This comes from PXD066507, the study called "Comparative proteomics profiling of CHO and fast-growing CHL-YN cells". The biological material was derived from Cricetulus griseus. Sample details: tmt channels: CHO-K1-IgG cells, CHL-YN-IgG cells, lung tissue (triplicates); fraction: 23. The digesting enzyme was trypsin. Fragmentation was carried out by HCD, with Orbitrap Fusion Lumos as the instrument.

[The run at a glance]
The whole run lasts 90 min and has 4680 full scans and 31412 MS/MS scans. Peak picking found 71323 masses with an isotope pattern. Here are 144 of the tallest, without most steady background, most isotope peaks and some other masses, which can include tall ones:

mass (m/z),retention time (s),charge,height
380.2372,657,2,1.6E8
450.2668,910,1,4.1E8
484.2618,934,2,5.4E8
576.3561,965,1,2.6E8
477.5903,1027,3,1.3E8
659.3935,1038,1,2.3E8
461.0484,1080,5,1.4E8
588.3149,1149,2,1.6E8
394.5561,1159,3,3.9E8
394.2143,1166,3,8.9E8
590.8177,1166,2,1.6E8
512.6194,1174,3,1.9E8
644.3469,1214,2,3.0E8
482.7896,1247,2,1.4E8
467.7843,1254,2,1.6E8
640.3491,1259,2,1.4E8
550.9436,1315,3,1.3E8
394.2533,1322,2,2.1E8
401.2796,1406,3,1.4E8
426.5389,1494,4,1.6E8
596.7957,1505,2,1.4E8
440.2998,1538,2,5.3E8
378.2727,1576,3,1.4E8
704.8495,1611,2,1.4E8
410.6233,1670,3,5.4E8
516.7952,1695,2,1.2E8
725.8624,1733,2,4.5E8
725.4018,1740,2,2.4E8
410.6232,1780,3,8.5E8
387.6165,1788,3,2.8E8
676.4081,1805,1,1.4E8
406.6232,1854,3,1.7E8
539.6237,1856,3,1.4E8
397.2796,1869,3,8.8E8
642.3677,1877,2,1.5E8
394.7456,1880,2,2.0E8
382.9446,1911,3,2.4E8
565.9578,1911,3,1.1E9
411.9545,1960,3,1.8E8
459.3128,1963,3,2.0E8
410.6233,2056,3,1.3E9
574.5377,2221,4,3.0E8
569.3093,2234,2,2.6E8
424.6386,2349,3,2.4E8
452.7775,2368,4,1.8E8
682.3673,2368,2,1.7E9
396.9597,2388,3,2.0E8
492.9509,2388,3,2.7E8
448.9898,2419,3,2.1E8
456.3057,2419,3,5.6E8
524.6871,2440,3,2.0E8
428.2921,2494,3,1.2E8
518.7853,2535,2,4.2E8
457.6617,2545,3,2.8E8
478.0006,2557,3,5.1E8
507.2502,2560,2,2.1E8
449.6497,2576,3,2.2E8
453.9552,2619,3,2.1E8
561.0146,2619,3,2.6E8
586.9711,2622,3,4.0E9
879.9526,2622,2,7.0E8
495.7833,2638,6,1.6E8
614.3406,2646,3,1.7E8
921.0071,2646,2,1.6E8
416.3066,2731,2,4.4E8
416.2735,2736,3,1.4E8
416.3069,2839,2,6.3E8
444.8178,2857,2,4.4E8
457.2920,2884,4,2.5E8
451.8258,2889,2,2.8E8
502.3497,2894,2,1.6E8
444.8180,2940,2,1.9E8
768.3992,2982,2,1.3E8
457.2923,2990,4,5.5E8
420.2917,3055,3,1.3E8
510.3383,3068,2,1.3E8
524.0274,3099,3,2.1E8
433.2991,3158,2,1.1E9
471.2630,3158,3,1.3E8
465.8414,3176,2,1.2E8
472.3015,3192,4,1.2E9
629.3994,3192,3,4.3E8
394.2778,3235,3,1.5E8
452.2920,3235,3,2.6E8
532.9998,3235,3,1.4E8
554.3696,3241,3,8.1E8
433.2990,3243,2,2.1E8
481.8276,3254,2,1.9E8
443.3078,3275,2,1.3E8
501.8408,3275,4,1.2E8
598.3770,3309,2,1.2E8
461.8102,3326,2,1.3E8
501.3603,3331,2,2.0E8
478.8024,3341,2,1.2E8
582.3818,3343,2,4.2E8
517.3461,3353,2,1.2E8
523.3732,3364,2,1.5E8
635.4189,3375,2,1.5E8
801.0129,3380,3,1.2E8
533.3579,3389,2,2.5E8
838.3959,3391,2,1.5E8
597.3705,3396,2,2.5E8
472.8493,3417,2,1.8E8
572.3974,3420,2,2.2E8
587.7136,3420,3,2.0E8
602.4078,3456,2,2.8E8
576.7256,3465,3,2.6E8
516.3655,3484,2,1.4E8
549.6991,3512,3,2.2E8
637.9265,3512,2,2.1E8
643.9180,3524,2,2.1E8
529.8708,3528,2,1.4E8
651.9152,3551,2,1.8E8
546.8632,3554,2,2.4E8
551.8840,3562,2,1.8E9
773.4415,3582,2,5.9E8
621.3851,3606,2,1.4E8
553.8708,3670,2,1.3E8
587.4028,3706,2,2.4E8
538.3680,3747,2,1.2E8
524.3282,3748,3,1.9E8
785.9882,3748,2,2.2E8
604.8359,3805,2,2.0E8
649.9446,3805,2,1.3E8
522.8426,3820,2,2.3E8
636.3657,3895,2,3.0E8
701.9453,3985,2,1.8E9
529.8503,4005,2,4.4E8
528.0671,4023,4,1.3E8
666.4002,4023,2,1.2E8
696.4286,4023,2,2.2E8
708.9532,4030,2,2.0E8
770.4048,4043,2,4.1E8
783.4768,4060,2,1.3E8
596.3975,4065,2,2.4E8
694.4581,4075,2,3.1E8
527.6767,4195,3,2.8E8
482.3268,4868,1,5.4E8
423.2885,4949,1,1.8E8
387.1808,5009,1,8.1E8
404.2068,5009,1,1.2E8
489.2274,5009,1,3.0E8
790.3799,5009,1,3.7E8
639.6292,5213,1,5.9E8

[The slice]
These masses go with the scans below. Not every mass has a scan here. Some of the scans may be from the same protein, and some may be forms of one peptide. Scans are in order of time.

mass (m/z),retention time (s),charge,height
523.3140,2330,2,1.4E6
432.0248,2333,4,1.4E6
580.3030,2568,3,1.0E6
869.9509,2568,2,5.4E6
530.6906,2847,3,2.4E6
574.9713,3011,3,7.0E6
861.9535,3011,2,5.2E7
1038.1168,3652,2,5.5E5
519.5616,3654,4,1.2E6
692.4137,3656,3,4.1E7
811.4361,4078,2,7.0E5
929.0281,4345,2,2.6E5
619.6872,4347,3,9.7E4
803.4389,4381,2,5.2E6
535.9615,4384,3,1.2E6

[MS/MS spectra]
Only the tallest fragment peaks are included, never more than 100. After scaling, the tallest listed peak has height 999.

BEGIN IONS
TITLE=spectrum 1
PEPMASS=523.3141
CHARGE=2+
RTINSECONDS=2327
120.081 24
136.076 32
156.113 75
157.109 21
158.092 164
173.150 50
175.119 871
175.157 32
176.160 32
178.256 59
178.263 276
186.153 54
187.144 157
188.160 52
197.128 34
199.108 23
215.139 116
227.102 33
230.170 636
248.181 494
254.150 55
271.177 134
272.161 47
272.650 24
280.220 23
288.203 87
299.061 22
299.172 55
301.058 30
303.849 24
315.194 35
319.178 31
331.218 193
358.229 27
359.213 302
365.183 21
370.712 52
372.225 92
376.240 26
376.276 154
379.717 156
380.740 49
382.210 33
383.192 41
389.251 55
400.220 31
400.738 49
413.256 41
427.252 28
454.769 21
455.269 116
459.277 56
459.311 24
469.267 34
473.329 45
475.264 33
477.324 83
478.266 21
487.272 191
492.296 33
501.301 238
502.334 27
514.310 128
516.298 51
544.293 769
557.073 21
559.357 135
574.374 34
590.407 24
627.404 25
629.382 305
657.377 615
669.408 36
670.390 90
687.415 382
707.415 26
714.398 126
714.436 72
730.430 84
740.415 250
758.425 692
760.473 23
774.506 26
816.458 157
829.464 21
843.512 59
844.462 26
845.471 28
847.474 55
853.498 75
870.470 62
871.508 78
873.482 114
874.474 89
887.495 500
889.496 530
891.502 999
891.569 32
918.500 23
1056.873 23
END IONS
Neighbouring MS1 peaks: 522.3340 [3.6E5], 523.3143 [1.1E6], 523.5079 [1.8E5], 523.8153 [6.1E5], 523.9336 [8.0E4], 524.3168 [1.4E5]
Matched peaks: y(1) (175.12), y(2) (288.20), y(3) (389.25), y(4) (502.33), y(5) (559.36), y(6) (687.42), b(1) (359.21), b(2) (487.27), b(3) (544.29), b(4) (657.38), b(5) (758.43), b(6) (871.51), y(1)-H2O (157.11), y(1)-NH3 (158.09), y(2)-NH3 (271.18), y(3)-NH3 (372.23), y(6)-H2O (669.41), y(6)-NH3 (670.39), b(5)-H2O (740.42), b(6)-H2O (853.50), a(1) (331.22), a(2) (459.28), a(3) (516.30), a(4) (629.38), a(5) (730.43), a(6) (843.51), parent-H2O^2 (514.31), internal IT-CO (187.14), internal IT-H2O (197.13), internal IT (215.14), internal GIT-H2O (254.15), internal GIT (272.16), internal QGI (299.17), internal QGIT (400.22), cleaved tag (230.17)
Call: (tmt)-EQGITLR
Probability correct: 99%
From: Mitotic spindle assembly checkpoint protein MAD2A (Mad2l1, G3IEL3)

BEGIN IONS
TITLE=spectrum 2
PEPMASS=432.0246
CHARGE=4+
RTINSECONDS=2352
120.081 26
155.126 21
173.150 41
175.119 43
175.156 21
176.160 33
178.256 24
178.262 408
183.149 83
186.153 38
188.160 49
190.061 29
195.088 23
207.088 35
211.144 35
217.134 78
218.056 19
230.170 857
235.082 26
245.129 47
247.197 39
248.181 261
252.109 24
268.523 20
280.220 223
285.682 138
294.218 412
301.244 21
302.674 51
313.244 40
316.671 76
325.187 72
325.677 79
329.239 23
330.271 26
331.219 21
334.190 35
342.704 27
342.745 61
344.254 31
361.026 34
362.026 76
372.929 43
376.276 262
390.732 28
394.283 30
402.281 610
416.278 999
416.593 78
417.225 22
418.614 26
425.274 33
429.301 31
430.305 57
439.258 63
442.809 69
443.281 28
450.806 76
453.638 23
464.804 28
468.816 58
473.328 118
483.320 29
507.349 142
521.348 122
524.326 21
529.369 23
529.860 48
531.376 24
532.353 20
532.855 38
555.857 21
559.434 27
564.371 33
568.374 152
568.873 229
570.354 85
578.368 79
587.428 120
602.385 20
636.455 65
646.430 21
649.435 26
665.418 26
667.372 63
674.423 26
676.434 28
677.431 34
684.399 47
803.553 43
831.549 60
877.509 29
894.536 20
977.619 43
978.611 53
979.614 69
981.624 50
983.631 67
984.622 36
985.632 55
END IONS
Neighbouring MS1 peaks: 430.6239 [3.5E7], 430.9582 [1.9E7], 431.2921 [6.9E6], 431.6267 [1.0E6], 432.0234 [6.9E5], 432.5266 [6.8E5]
Matched peaks: y(1) (376.28), y(3) (570.35), y(3)^2 (285.68), y(4) (684.40), y(4)^2 (342.70), y(6) (894.54), b(1) (587.43), b(1)^2 (294.22), b(2)^2 (342.75), b(3) (831.55), b(3)^2 (416.28), b(4)^2 (464.80), b(5)^2 (521.35), b(6)^2 (578.37), y(4)-NH3 (667.37), y(4)-NH3^2 (334.19), y(5)-NH3^2 (390.73), y(6)-NH3 (877.51), y(6)-NH3^2 (439.26), a(1) (559.43), a(3) (803.55), internal PIN (325.19), imm F (120.08), cleaved tag (230.17)
Call: (tmt)-K(tmt)PFPINHGK(tmt)
Probability correct: 99%
From: Ubiquitin carboxyl-terminal hydrolase (H671_1g3085, A0A061IIK0)

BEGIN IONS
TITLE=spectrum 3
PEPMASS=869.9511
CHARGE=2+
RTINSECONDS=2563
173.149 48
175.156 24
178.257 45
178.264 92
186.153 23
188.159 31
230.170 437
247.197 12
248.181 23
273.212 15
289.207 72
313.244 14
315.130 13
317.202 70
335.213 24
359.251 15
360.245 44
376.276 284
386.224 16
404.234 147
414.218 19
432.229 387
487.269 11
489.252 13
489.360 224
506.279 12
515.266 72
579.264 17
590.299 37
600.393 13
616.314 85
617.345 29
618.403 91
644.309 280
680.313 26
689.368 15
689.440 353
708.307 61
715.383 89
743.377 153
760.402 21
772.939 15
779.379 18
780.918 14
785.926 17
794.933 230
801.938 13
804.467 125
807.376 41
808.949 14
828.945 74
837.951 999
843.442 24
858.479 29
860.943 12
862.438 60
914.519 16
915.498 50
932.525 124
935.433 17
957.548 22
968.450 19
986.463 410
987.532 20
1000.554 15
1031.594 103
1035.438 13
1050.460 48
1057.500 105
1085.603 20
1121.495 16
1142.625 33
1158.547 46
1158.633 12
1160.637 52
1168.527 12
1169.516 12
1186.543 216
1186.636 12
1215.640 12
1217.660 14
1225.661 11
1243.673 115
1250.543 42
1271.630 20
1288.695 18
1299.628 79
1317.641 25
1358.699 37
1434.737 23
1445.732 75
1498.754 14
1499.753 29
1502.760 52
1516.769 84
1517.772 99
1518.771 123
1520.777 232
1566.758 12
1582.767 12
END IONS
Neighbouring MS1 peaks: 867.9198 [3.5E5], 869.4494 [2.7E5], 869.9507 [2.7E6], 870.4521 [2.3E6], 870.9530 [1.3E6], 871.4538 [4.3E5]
Matched peaks: y(1) (376.28), y(2) (489.36), y(3) (618.40), y(4) (689.44), y(5) (804.47), y(6) (932.53), y(7) (1031.59), y(8) (1160.64), b(1) (317.20), b(2) (432.23), b(3) (579.26), b(4) (708.31), b(5) (807.38), b(6) (935.43), b(7) (1050.46), b(8) (1121.50), b(9) (1250.54), y(1)-NH3 (359.25), y(3)-H2O (600.39), y(6)-H2O (914.52), y(6)-NH3 (915.50), y(8)-H2O (1142.63), y(9)-CH4SO (1243.67), y(10)-CH4SO (1358.70), b(2)-H2O (414.22), b(3)-CH4SO (515.27), b(4)-CH4SO (644.31), b(5)-CH4SO (743.38), b(7)-CH4SO (986.46), b(8)-CH4SO (1057.50), b(9)-CH4SO (1186.54), b(10)-CH4SO (1299.63), a(1) (289.21), a(2) (404.23), a(4) (680.31), a(5) (779.38), parent-CH4SO^2 (837.95), parent-H2O^2 (860.94), internal QDA (315.13), cleaved tag (230.17)
Call: (tmt)-SDM(ox)EVQDAELK(tmt)
Probability correct: 99%
From: Proliferation-associated protein 2G4 (Pa2g4, G3HRK0)

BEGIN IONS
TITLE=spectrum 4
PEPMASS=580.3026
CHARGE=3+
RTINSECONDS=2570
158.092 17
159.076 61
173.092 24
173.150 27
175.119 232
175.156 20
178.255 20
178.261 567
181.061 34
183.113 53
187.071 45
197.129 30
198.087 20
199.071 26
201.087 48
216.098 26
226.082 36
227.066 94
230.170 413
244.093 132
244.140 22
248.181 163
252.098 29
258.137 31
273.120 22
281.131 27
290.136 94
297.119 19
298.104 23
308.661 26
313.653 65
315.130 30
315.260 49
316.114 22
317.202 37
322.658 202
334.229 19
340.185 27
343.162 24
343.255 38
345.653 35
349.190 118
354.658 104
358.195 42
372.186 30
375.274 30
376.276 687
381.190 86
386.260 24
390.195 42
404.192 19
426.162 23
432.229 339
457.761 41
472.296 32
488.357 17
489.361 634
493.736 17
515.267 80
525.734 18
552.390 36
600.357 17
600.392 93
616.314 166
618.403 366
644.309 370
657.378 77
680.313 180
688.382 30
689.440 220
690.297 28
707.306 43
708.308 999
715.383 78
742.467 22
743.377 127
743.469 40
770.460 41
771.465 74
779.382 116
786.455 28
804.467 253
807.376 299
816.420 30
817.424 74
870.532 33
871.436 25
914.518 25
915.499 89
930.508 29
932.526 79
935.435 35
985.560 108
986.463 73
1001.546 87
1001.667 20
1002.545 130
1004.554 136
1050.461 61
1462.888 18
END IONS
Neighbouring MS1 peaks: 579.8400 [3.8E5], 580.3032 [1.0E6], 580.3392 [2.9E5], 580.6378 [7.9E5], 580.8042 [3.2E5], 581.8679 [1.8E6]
Same neutral mass as scan 3, at another charge and at about the same time. The peaks in common include scan 3's b(6), b(7), y(1), y(2), y(3), y(4), y(5) and y(6).
Matched peaks: y(1) (376.28), y(2) (489.36), y(3) (618.40), y(4) (689.44), y(5) (804.47), y(6) (932.53), b(1) (317.20), b(2) (432.23), b(4) (708.31), b(5) (807.38), b(6) (935.44), b(7) (1050.46), y(3)-H2O (600.39), y(5)-H2O (786.46), y(6)-H2O (914.52), y(6)-NH3 (915.50), y(6)-H2O^2 (457.76), b(3)-CH4SO (515.27), b(4)-CH4SO (644.31), b(4)-H2O (690.30), b(5)-CH4SO (743.38), b(6)-CH4SO (871.44), b(7)-CH4SO (986.46), a(4) (680.31), a(5) (779.38), internal DA-CO (159.08), internal AE-CO (173.09), internal DA (187.07), internal AE (201.09), internal QD-CO (216.10), internal QD (244.09), internal DAE-H2O (298.10), internal QDA (315.13), internal DAE (316.11), internal VQD (343.16), cleaved tag (230.17)
Call: (tmt)-SDM(ox)EVQDAELK(tmt)
Probability correct: 99%
From: Proliferation-associated protein 2G4 (Pa2g4, G3HRK0)
Looks chimeric with: (tmt)-IEQGIVDR, 2+, precursor 579.84. Ions: y(1) (175.12), b(2) (472.30), b(3) (600.36), b(4) (657.38), b(5) (770.46), y(7) (816.42)

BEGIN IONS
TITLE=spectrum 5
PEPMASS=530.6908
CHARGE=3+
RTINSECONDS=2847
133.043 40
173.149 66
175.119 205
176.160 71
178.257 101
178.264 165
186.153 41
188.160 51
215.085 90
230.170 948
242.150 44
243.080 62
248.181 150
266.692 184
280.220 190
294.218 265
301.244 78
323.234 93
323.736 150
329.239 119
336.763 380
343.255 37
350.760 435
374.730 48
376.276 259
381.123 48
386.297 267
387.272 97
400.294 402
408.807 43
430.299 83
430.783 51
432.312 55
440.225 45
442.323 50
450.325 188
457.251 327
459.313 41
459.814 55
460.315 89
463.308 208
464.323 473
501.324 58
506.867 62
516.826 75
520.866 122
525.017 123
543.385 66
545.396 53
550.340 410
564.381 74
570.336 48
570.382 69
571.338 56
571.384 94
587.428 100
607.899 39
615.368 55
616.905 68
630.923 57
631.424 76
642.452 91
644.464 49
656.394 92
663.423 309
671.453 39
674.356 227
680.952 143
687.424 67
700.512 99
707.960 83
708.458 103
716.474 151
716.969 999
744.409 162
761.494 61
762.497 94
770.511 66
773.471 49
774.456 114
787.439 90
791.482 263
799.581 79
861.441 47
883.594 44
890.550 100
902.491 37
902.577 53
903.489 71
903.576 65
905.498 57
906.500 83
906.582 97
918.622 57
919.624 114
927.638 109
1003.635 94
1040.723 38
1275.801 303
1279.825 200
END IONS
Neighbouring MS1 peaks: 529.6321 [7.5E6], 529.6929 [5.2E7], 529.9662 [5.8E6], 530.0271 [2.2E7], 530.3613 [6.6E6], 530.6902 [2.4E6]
Matched peaks: y(1) (376.28), y(2) (463.31), y(3) (550.34), y(4) (663.42), y(5) (791.48), y(6) (890.55), y(7) (1003.64), b(1) (587.43), b(1)^2 (294.22), b(2) (700.51), b(2)^2 (350.76), b(3) (799.58), b(3)^2 (400.29), b(4) (927.64), b(4)^2 (464.32), b(5) (1040.72), b(5)^2 (520.87), b(6)^2 (564.38), b(7)^2 (607.90), y(5)-H2O (773.47), y(5)-NH3 (774.46), parent-NH3^3 (525.02), cleaved tag (230.17)
Call: (tmt)-K(tmt)LVQLSSK(tmt)
Probability correct: 99%
From: Epidermal growth factor receptor kinase substrate 8-like protein 2 (H671_3g9407, A0A061I978)

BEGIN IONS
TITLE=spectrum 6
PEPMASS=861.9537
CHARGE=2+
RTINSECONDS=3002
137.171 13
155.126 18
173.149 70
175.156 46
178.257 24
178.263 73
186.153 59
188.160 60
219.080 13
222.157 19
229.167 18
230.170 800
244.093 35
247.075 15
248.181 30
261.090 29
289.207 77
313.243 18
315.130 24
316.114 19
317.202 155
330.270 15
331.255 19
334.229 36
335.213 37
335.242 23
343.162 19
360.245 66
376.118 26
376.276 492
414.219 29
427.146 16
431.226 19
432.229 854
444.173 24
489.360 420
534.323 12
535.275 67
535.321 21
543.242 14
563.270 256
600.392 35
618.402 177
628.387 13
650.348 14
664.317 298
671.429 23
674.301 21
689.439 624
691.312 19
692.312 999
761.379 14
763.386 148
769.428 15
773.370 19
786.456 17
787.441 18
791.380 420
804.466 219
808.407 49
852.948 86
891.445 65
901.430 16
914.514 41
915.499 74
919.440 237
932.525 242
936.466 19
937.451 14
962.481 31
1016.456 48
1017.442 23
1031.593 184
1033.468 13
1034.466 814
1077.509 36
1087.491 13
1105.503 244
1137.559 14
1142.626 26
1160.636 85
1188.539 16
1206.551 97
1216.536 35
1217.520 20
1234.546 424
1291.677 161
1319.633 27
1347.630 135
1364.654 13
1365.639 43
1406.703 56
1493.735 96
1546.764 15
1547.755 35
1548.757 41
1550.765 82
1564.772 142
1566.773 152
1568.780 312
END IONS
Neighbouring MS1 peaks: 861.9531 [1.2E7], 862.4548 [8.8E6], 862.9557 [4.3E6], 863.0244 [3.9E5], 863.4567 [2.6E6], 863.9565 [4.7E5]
Compared with scan 4, this peptide measures about 15.99 Da lighter. Recurring here: that scan's b(1), b(2), y(1), y(2), y(3), y(4), y(5) and y(6). Shifted by that mass: that scan's b(4) to 692.31, b(5) to 791.38, b(6) to 919.44, b(7) to 1034.47.
Matched peaks: y(1) (376.28), y(2) (489.36), y(3) (618.40), y(4) (689.44), y(5) (804.47), y(6) (932.53), y(7) (1031.59), y(8) (1160.64), y(9) (1291.68), y(10) (1406.70), b(1) (317.20), b(2) (432.23), b(3) (563.27), b(4) (692.31), b(5) (791.38), b(6) (919.44), b(7) (1034.47), b(8) (1105.50), b(9) (1234.55), b(10) (1347.63), y(3)-H2O (600.39), y(4)-H2O (671.43), y(5)-H2O (786.46), y(5)-NH3 (787.44), y(6)-H2O (914.51), y(6)-NH3 (915.50), y(8)-H2O (1142.63), b(2)-H2O (414.22), b(4)-H2O (674.30), b(5)-H2O (773.37), b(6)-H2O (901.43), b(7)-H2O (1016.46), b(7)-NH3 (1017.44), b(8)-H2O (1087.49), b(9)-H2O (1216.54), b(9)-NH3 (1217.52), a(1) (289.21), a(3) (535.28), a(4) (664.32), a(5) (763.39), a(6) (891.45), a(8) (1077.51), a(9) (1206.55), a(10) (1319.63), parent-H2O^2 (852.95), internal DM-CO (219.08), internal QD (244.09), internal DM (247.08), internal ME (261.09), internal QDA (315.13), internal DAE (316.11), internal VQD (343.16), internal DME (376.12), internal QDAE (444.17), cleaved tag (230.17)
Call: (tmt)-SDMEVQDAELK(tmt)
Probability correct: 99%
From: Proliferation-associated protein 2G4 (Pa2g4, G3HRK0)

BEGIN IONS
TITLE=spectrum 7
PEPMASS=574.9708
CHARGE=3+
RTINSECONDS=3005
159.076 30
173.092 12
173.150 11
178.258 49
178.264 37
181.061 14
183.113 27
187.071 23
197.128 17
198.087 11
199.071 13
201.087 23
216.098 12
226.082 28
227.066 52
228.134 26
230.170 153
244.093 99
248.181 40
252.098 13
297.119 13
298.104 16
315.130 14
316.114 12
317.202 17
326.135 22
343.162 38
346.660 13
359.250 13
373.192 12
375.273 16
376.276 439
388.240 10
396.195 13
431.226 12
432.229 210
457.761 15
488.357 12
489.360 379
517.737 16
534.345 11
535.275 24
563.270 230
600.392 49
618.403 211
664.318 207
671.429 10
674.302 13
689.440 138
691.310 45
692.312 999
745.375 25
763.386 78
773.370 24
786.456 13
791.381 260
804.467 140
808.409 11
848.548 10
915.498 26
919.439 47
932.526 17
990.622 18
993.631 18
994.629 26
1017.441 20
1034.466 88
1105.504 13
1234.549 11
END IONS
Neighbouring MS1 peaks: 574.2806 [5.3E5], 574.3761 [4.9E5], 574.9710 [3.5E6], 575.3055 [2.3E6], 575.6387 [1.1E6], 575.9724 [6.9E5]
The same neutral mass as scan 6, at another charge and at about the same time. Shared peaks include that scan's b(8), b(9), y(1), y(2), y(3), y(4), y(5) and y(6).
Matched peaks: y(1) (376.28), y(2) (489.36), y(3) (618.40), y(4) (689.44), y(5) (804.47), y(6) (932.53), b(1) (317.20), b(2) (432.23), b(3) (563.27), b(4) (692.31), b(5) (791.38), b(6) (919.44), b(7) (1034.47), b(8) (1105.50), b(9) (1234.55), y(1)-NH3 (359.25), y(3)-H2O (600.39), y(4)-H2O (671.43), y(5)-H2O (786.46), y(6)-NH3 (915.50), y(6)-H2O^2 (457.76), b(4)-H2O (674.30), b(5)-H2O (773.37), b(7)-NH3 (1017.44), a(3) (535.28), a(4) (664.32), a(5) (763.39), internal DA-CO (159.08), internal AE-CO (173.09), internal DA (187.07), internal AE (201.09), internal QD-CO (216.10), internal VQ (228.13), internal QD (244.09), internal DAE-H2O (298.10), internal QDA (315.13), internal DAE (316.11), internal VQD (343.16), cleaved tag (230.17)
Call: (tmt)-SDMEVQDAELK(tmt)
Probability correct: 99%
From: Proliferation-associated protein 2G4 (Pa2g4, G3HRK0)

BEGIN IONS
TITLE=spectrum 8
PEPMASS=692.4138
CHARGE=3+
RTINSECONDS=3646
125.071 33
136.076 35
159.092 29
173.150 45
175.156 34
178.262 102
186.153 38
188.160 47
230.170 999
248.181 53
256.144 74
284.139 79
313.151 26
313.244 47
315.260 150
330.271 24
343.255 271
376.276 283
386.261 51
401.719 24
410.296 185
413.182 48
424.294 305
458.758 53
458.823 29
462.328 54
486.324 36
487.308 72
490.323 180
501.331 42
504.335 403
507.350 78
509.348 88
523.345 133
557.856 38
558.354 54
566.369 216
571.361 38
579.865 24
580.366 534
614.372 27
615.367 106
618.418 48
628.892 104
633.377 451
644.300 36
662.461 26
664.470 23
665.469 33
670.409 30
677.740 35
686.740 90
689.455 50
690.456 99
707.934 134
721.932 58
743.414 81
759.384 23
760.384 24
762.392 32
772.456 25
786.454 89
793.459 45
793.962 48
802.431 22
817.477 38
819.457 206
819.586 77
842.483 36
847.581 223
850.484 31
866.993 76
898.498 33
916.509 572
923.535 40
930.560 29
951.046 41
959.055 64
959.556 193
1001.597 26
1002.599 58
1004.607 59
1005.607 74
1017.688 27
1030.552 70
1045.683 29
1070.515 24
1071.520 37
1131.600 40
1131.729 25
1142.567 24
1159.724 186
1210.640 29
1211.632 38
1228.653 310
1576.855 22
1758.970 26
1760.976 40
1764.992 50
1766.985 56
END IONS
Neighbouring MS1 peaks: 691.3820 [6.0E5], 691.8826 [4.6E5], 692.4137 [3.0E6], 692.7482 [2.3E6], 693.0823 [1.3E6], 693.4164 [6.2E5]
Matched peaks: y(1) (376.28), y(2) (504.34), y(3) (633.38), y(4) (819.46), y(5) (916.51), y(5)^2 (458.76), y(6) (1030.55), y(7) (1131.60), y(8) (1228.65), y(9)^2 (793.46), y(10)^2 (866.99), b(1) (343.26), b(2) (490.32), b(3) (847.58), b(3)^2 (424.29), b(5) (1045.68), b(5)^2 (523.35), b(6) (1159.72), b(6)^2 (580.37), b(7)^2 (628.89), b(8)^2 (721.93), b(9)^2 (786.45), b(10)^2 (850.48), y(2)-H2O (486.32), y(2)-NH3 (487.31), y(3)-H2O (615.37), y(4)-NH3 (802.43), y(4)-NH3^2 (401.72), y(5)-H2O (898.50), y(8)-H2O (1210.64), y(8)-NH3 (1211.63), b(6)-H2O^2 (571.36), a(1) (315.26), a(2) (462.33), a(3) (819.59), a(5) (1017.69), a(6) (1131.73), parent-NH3^3 (686.74), internal PW-CO (256.14), internal PW (284.14), internal PTN (313.15), internal PWE (413.18), internal K(tmt)PTN (670.41), imm W (159.09), cleaved tag (230.17), y(9)^2 iso1 (793.96)
Call: (tmt)-LFK(tmt)PTNPWEQK(tmt)
Probability correct: 99%
From: ATP synthase F(0) complex subunit 8 (MT-ATP8, P14414)

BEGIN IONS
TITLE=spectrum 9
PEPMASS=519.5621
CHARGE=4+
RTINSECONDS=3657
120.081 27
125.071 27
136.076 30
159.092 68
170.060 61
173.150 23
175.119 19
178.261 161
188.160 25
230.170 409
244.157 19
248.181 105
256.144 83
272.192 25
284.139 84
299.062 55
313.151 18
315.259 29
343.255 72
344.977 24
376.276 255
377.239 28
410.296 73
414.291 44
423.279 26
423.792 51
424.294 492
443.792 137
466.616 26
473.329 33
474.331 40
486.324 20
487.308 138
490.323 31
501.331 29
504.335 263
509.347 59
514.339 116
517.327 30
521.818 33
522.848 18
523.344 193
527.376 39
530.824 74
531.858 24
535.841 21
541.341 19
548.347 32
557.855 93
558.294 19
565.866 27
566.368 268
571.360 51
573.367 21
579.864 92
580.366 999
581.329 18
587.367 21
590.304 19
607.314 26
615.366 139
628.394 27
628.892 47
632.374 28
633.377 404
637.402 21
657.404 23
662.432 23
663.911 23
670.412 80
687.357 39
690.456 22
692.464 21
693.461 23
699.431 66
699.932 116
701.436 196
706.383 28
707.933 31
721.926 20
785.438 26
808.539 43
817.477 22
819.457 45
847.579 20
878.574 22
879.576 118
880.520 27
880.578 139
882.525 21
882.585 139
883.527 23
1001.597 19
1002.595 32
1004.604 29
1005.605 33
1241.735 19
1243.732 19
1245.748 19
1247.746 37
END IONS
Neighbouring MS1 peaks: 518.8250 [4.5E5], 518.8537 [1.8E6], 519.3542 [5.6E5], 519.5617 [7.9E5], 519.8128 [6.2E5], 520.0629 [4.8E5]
Same neutral mass as scan 8, in a different charge state and at about the same time. Shared peaks include scan 8's b(5)^2, b(6)^2, b(7)^2, b(8)^2, y(1), y(2), y(3) and y(4).
Matched peaks: y(1) (376.28), y(2) (504.34), y(3) (633.38), y(4) (819.46), b(1) (343.26), b(2) (490.32), b(3) (847.58), b(3)^2 (424.29), b(5)^2 (523.34), b(6)^2 (580.37), b(7)^2 (628.89), b(8)^2 (721.93), y(2)-H2O (486.32), y(2)-NH3 (487.31), y(2)-NH3^2 (244.16), y(3)-H2O (615.37), b(5)-H2O^2 (514.34), b(6)-H2O^2 (571.36), a(1) (315.26), internal PW-CO (256.14), internal PW (284.14), internal PTN (313.15), internal K(tmt)PTN (670.41), imm F (120.08), imm W (159.09), cleaved tag (230.17)
Call: (tmt)-LFK(tmt)PTNPWEQK(tmt)
Probability correct: 99%
From: ATP synthase F(0) complex subunit 8 (MT-ATP8, P14414)
Looks chimeric with: (tmt)-M(ox)MVVYPWTQR, 3+, precursor 519.27. Ions: y(1) (175.12), y(4) (590.30), b(3) (607.31), y(5) (687.36), b(4) (706.38)

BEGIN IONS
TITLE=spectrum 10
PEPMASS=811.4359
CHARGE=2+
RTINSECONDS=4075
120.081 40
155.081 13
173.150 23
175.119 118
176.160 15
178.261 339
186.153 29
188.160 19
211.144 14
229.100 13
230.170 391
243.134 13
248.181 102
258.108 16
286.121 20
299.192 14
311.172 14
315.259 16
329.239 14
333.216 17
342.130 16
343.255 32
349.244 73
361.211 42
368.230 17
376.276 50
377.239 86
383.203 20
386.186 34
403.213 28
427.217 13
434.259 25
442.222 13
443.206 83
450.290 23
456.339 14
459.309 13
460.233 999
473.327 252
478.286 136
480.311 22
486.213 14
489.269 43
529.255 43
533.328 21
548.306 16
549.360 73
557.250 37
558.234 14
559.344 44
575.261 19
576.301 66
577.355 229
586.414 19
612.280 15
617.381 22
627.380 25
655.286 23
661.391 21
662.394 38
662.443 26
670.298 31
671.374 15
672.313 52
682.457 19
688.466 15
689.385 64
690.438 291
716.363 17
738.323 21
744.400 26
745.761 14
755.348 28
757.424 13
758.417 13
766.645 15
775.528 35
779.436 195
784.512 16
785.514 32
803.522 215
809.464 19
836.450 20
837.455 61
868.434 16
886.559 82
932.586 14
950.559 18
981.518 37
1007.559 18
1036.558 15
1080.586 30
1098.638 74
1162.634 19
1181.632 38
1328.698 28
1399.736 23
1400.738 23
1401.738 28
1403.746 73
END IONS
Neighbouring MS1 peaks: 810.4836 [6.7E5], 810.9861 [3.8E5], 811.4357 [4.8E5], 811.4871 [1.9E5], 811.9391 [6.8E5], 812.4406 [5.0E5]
Matched peaks: y(1) (175.12), y(3) (403.21), y(4) (460.23), y(5) (575.26), y(6) (672.31), b(1) (377.24), b(2) (478.29), b(3) (577.36), b(4) (690.44), b(5) (803.52), b(6) (950.56), b(8) (1162.63), y(3)-NH3 (386.19), y(4)-H2O (442.22), y(4)-NH3 (443.21), y(5)-NH3 (558.23), y(6)-NH3 (655.29), y(7)-CH4SO (755.35), y(8)-CH4SO (868.43), y(9)-CH4SO (981.52), y(10)-CH4SO (1080.59), y(11)-CH4SO (1181.63), b(3)-H2O (559.34), b(5)-H2O (785.51), b(6)-CH4SO (886.56), b(8)-CH4SO (1098.64), a(1) (349.24), a(2) (450.29), a(3) (549.36), a(4) (662.44), a(5) (775.53), parent-CH4SO^2 (779.44), internal GP (155.08), internal PM (229.10), internal GPM (286.12), imm F (120.08), cleaved tag (230.17)
Call: (tmt)-FTVLLM(ox)PN(deam)GPMR
Probability correct: 99%
From: Proliferation-associated protein 2G4 (Pa2g4, G3HRK0)

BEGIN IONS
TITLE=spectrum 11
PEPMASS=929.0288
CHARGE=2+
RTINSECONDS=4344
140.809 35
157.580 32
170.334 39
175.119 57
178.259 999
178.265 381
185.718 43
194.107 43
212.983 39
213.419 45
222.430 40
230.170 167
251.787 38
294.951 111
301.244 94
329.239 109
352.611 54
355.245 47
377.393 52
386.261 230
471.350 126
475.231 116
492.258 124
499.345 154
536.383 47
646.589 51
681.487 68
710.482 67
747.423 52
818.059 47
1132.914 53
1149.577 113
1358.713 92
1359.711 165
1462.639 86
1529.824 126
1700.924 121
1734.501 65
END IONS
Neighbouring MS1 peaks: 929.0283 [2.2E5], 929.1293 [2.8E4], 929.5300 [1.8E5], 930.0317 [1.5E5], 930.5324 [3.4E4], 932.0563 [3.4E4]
Matched peaks: y(1) (175.12), y(4) (492.26), y(12) (1358.71), b(1) (329.24), b(2) (386.26), b(3) (499.35), y(4)-NH3 (475.23), a(1) (301.24), a(3) (471.35), cleaved tag (230.17)
Call: (tmt)-VGLPLPVPFSEPGYR
Probability correct: 90%
From: Epidermal growth factor receptor kinase substrate 8-like protein 2 (H671_3g9407, A0A061I978)

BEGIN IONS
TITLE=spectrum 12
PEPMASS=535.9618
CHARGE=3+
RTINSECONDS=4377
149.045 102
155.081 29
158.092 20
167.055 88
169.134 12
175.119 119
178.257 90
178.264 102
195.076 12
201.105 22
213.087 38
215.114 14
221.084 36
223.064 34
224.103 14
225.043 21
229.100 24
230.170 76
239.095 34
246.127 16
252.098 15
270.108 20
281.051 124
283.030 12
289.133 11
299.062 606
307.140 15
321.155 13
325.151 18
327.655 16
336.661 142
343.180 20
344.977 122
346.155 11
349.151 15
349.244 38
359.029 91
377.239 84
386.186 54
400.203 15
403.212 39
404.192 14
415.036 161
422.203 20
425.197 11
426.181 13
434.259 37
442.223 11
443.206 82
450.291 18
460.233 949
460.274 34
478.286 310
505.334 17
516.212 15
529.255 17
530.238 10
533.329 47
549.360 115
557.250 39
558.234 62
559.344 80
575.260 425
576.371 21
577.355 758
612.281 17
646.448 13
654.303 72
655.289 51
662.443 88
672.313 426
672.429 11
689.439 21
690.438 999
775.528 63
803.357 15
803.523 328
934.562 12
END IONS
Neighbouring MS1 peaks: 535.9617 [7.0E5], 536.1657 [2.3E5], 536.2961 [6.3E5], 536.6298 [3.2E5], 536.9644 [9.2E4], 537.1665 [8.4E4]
Relative to scan 10, this peptide measures about 15.99 Da lighter. The peaks in common include scan 10's b(3), b(4), b(5), y(1), y(3), y(4), y(5) and y(6). Shifted by that mass: scan 10's b(6) to 934.56.
Matched peaks: y(1) (175.12), y(3) (403.21), y(4) (460.23), y(5) (575.26), y(6) (672.31), y(6)^2 (336.66), y(7) (803.36), b(1) (377.24), b(2) (478.29), b(3) (577.36), b(4) (690.44), b(5) (803.52), b(6) (934.56), y(1)-NH3 (158.09), y(2)-NH3 (289.13), y(3)-NH3 (386.19), y(4)-H2O (442.22), y(4)-NH3 (443.21), y(5)-NH3 (558.23), y(6)-NH3 (655.29), b(2)-H2O (460.27), b(3)-H2O (559.34), b(4)-H2O (672.43), a(1) (349.24), a(2) (450.29), a(3) (549.36), a(4) (662.44), a(5) (775.53), internal GP (155.08), internal MP-CO (201.11), internal PN(deam) (213.09), internal MP (229.10), internal PN(deam)G (270.11), cleaved tag (230.17)
Call: (tmt)-FTVLLMPN(deam)GPMR
Probability correct: 99%
From: Proliferation-associated protein 2G4 (Pa2g4, G3HRK0)

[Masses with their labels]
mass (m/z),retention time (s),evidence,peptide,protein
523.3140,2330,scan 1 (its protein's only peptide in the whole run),(tmt)-EQGITLR,Mad2l1 (rests on one peptide)
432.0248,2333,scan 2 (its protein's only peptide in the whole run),(tmt)-K(tmt)PFPINHGK(tmt),Ubiquitin carboxyl-terminal hydrolase (A0A061IIK0) (rests on one peptide)
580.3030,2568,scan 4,(tmt)-SDM(ox)EVQDAELK(tmt),Pa2g4
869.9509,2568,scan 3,(tmt)-SDM(ox)EVQDAELK(tmt),Pa2g4
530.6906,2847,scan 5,(tmt)-K(tmt)LVQLSSK(tmt),Epidermal growth factor receptor kinase substrate 8-like protein 2 (A0A061I978)
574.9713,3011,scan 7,(tmt)-SDMEVQDAELK(tmt),Pa2g4
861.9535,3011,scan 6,(tmt)-SDMEVQDAELK(tmt),Pa2g4
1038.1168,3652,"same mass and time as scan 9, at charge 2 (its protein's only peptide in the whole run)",(tmt)-LFK(tmt)PTNPWEQK(tmt),MT-ATP8 (rests on one peptide)
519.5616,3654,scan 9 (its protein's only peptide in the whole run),(tmt)-LFK(tmt)PTNPWEQK(tmt),MT-ATP8 (rests on one peptide)
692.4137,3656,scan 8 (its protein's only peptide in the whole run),(tmt)-LFK(tmt)PTNPWEQK(tmt),MT-ATP8 (rests on one peptide)
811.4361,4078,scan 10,(tmt)-FTVLLM(ox)PN(deam)GPMR,Pa2g4
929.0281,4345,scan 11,(tmt)-VGLPLPVPFSEPGYR,Epidermal growth factor receptor kinase substrate 8-like protein 2 (A0A061I978)
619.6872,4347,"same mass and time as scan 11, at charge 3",(tmt)-VGLPLPVPFSEPGYR,Epidermal growth factor receptor kinase substrate 8-like protein 2 (A0A061I978)
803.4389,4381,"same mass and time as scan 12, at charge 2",(tmt)-FTVLLMPN(deam)GPMR,Pa2g4
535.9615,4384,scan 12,(tmt)-FTVLLMPN(deam)GPMR,Pa2g4

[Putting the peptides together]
- Scans 3, 4, 6, 7, 10 and 12: 2 peptides of Proliferation-associated protein 2G4 (Pa2g4, G3HRK0). These scans cover residues 321-332 and 345-355 of its 394 residues.
- Scans 5 and 11: 2 peptides of Epidermal growth factor receptor kinase substrate 8-like protein 2 (H671_3g9407, A0A061I978). These scans cover residues 261-268 and 408-422 of its 943 residues.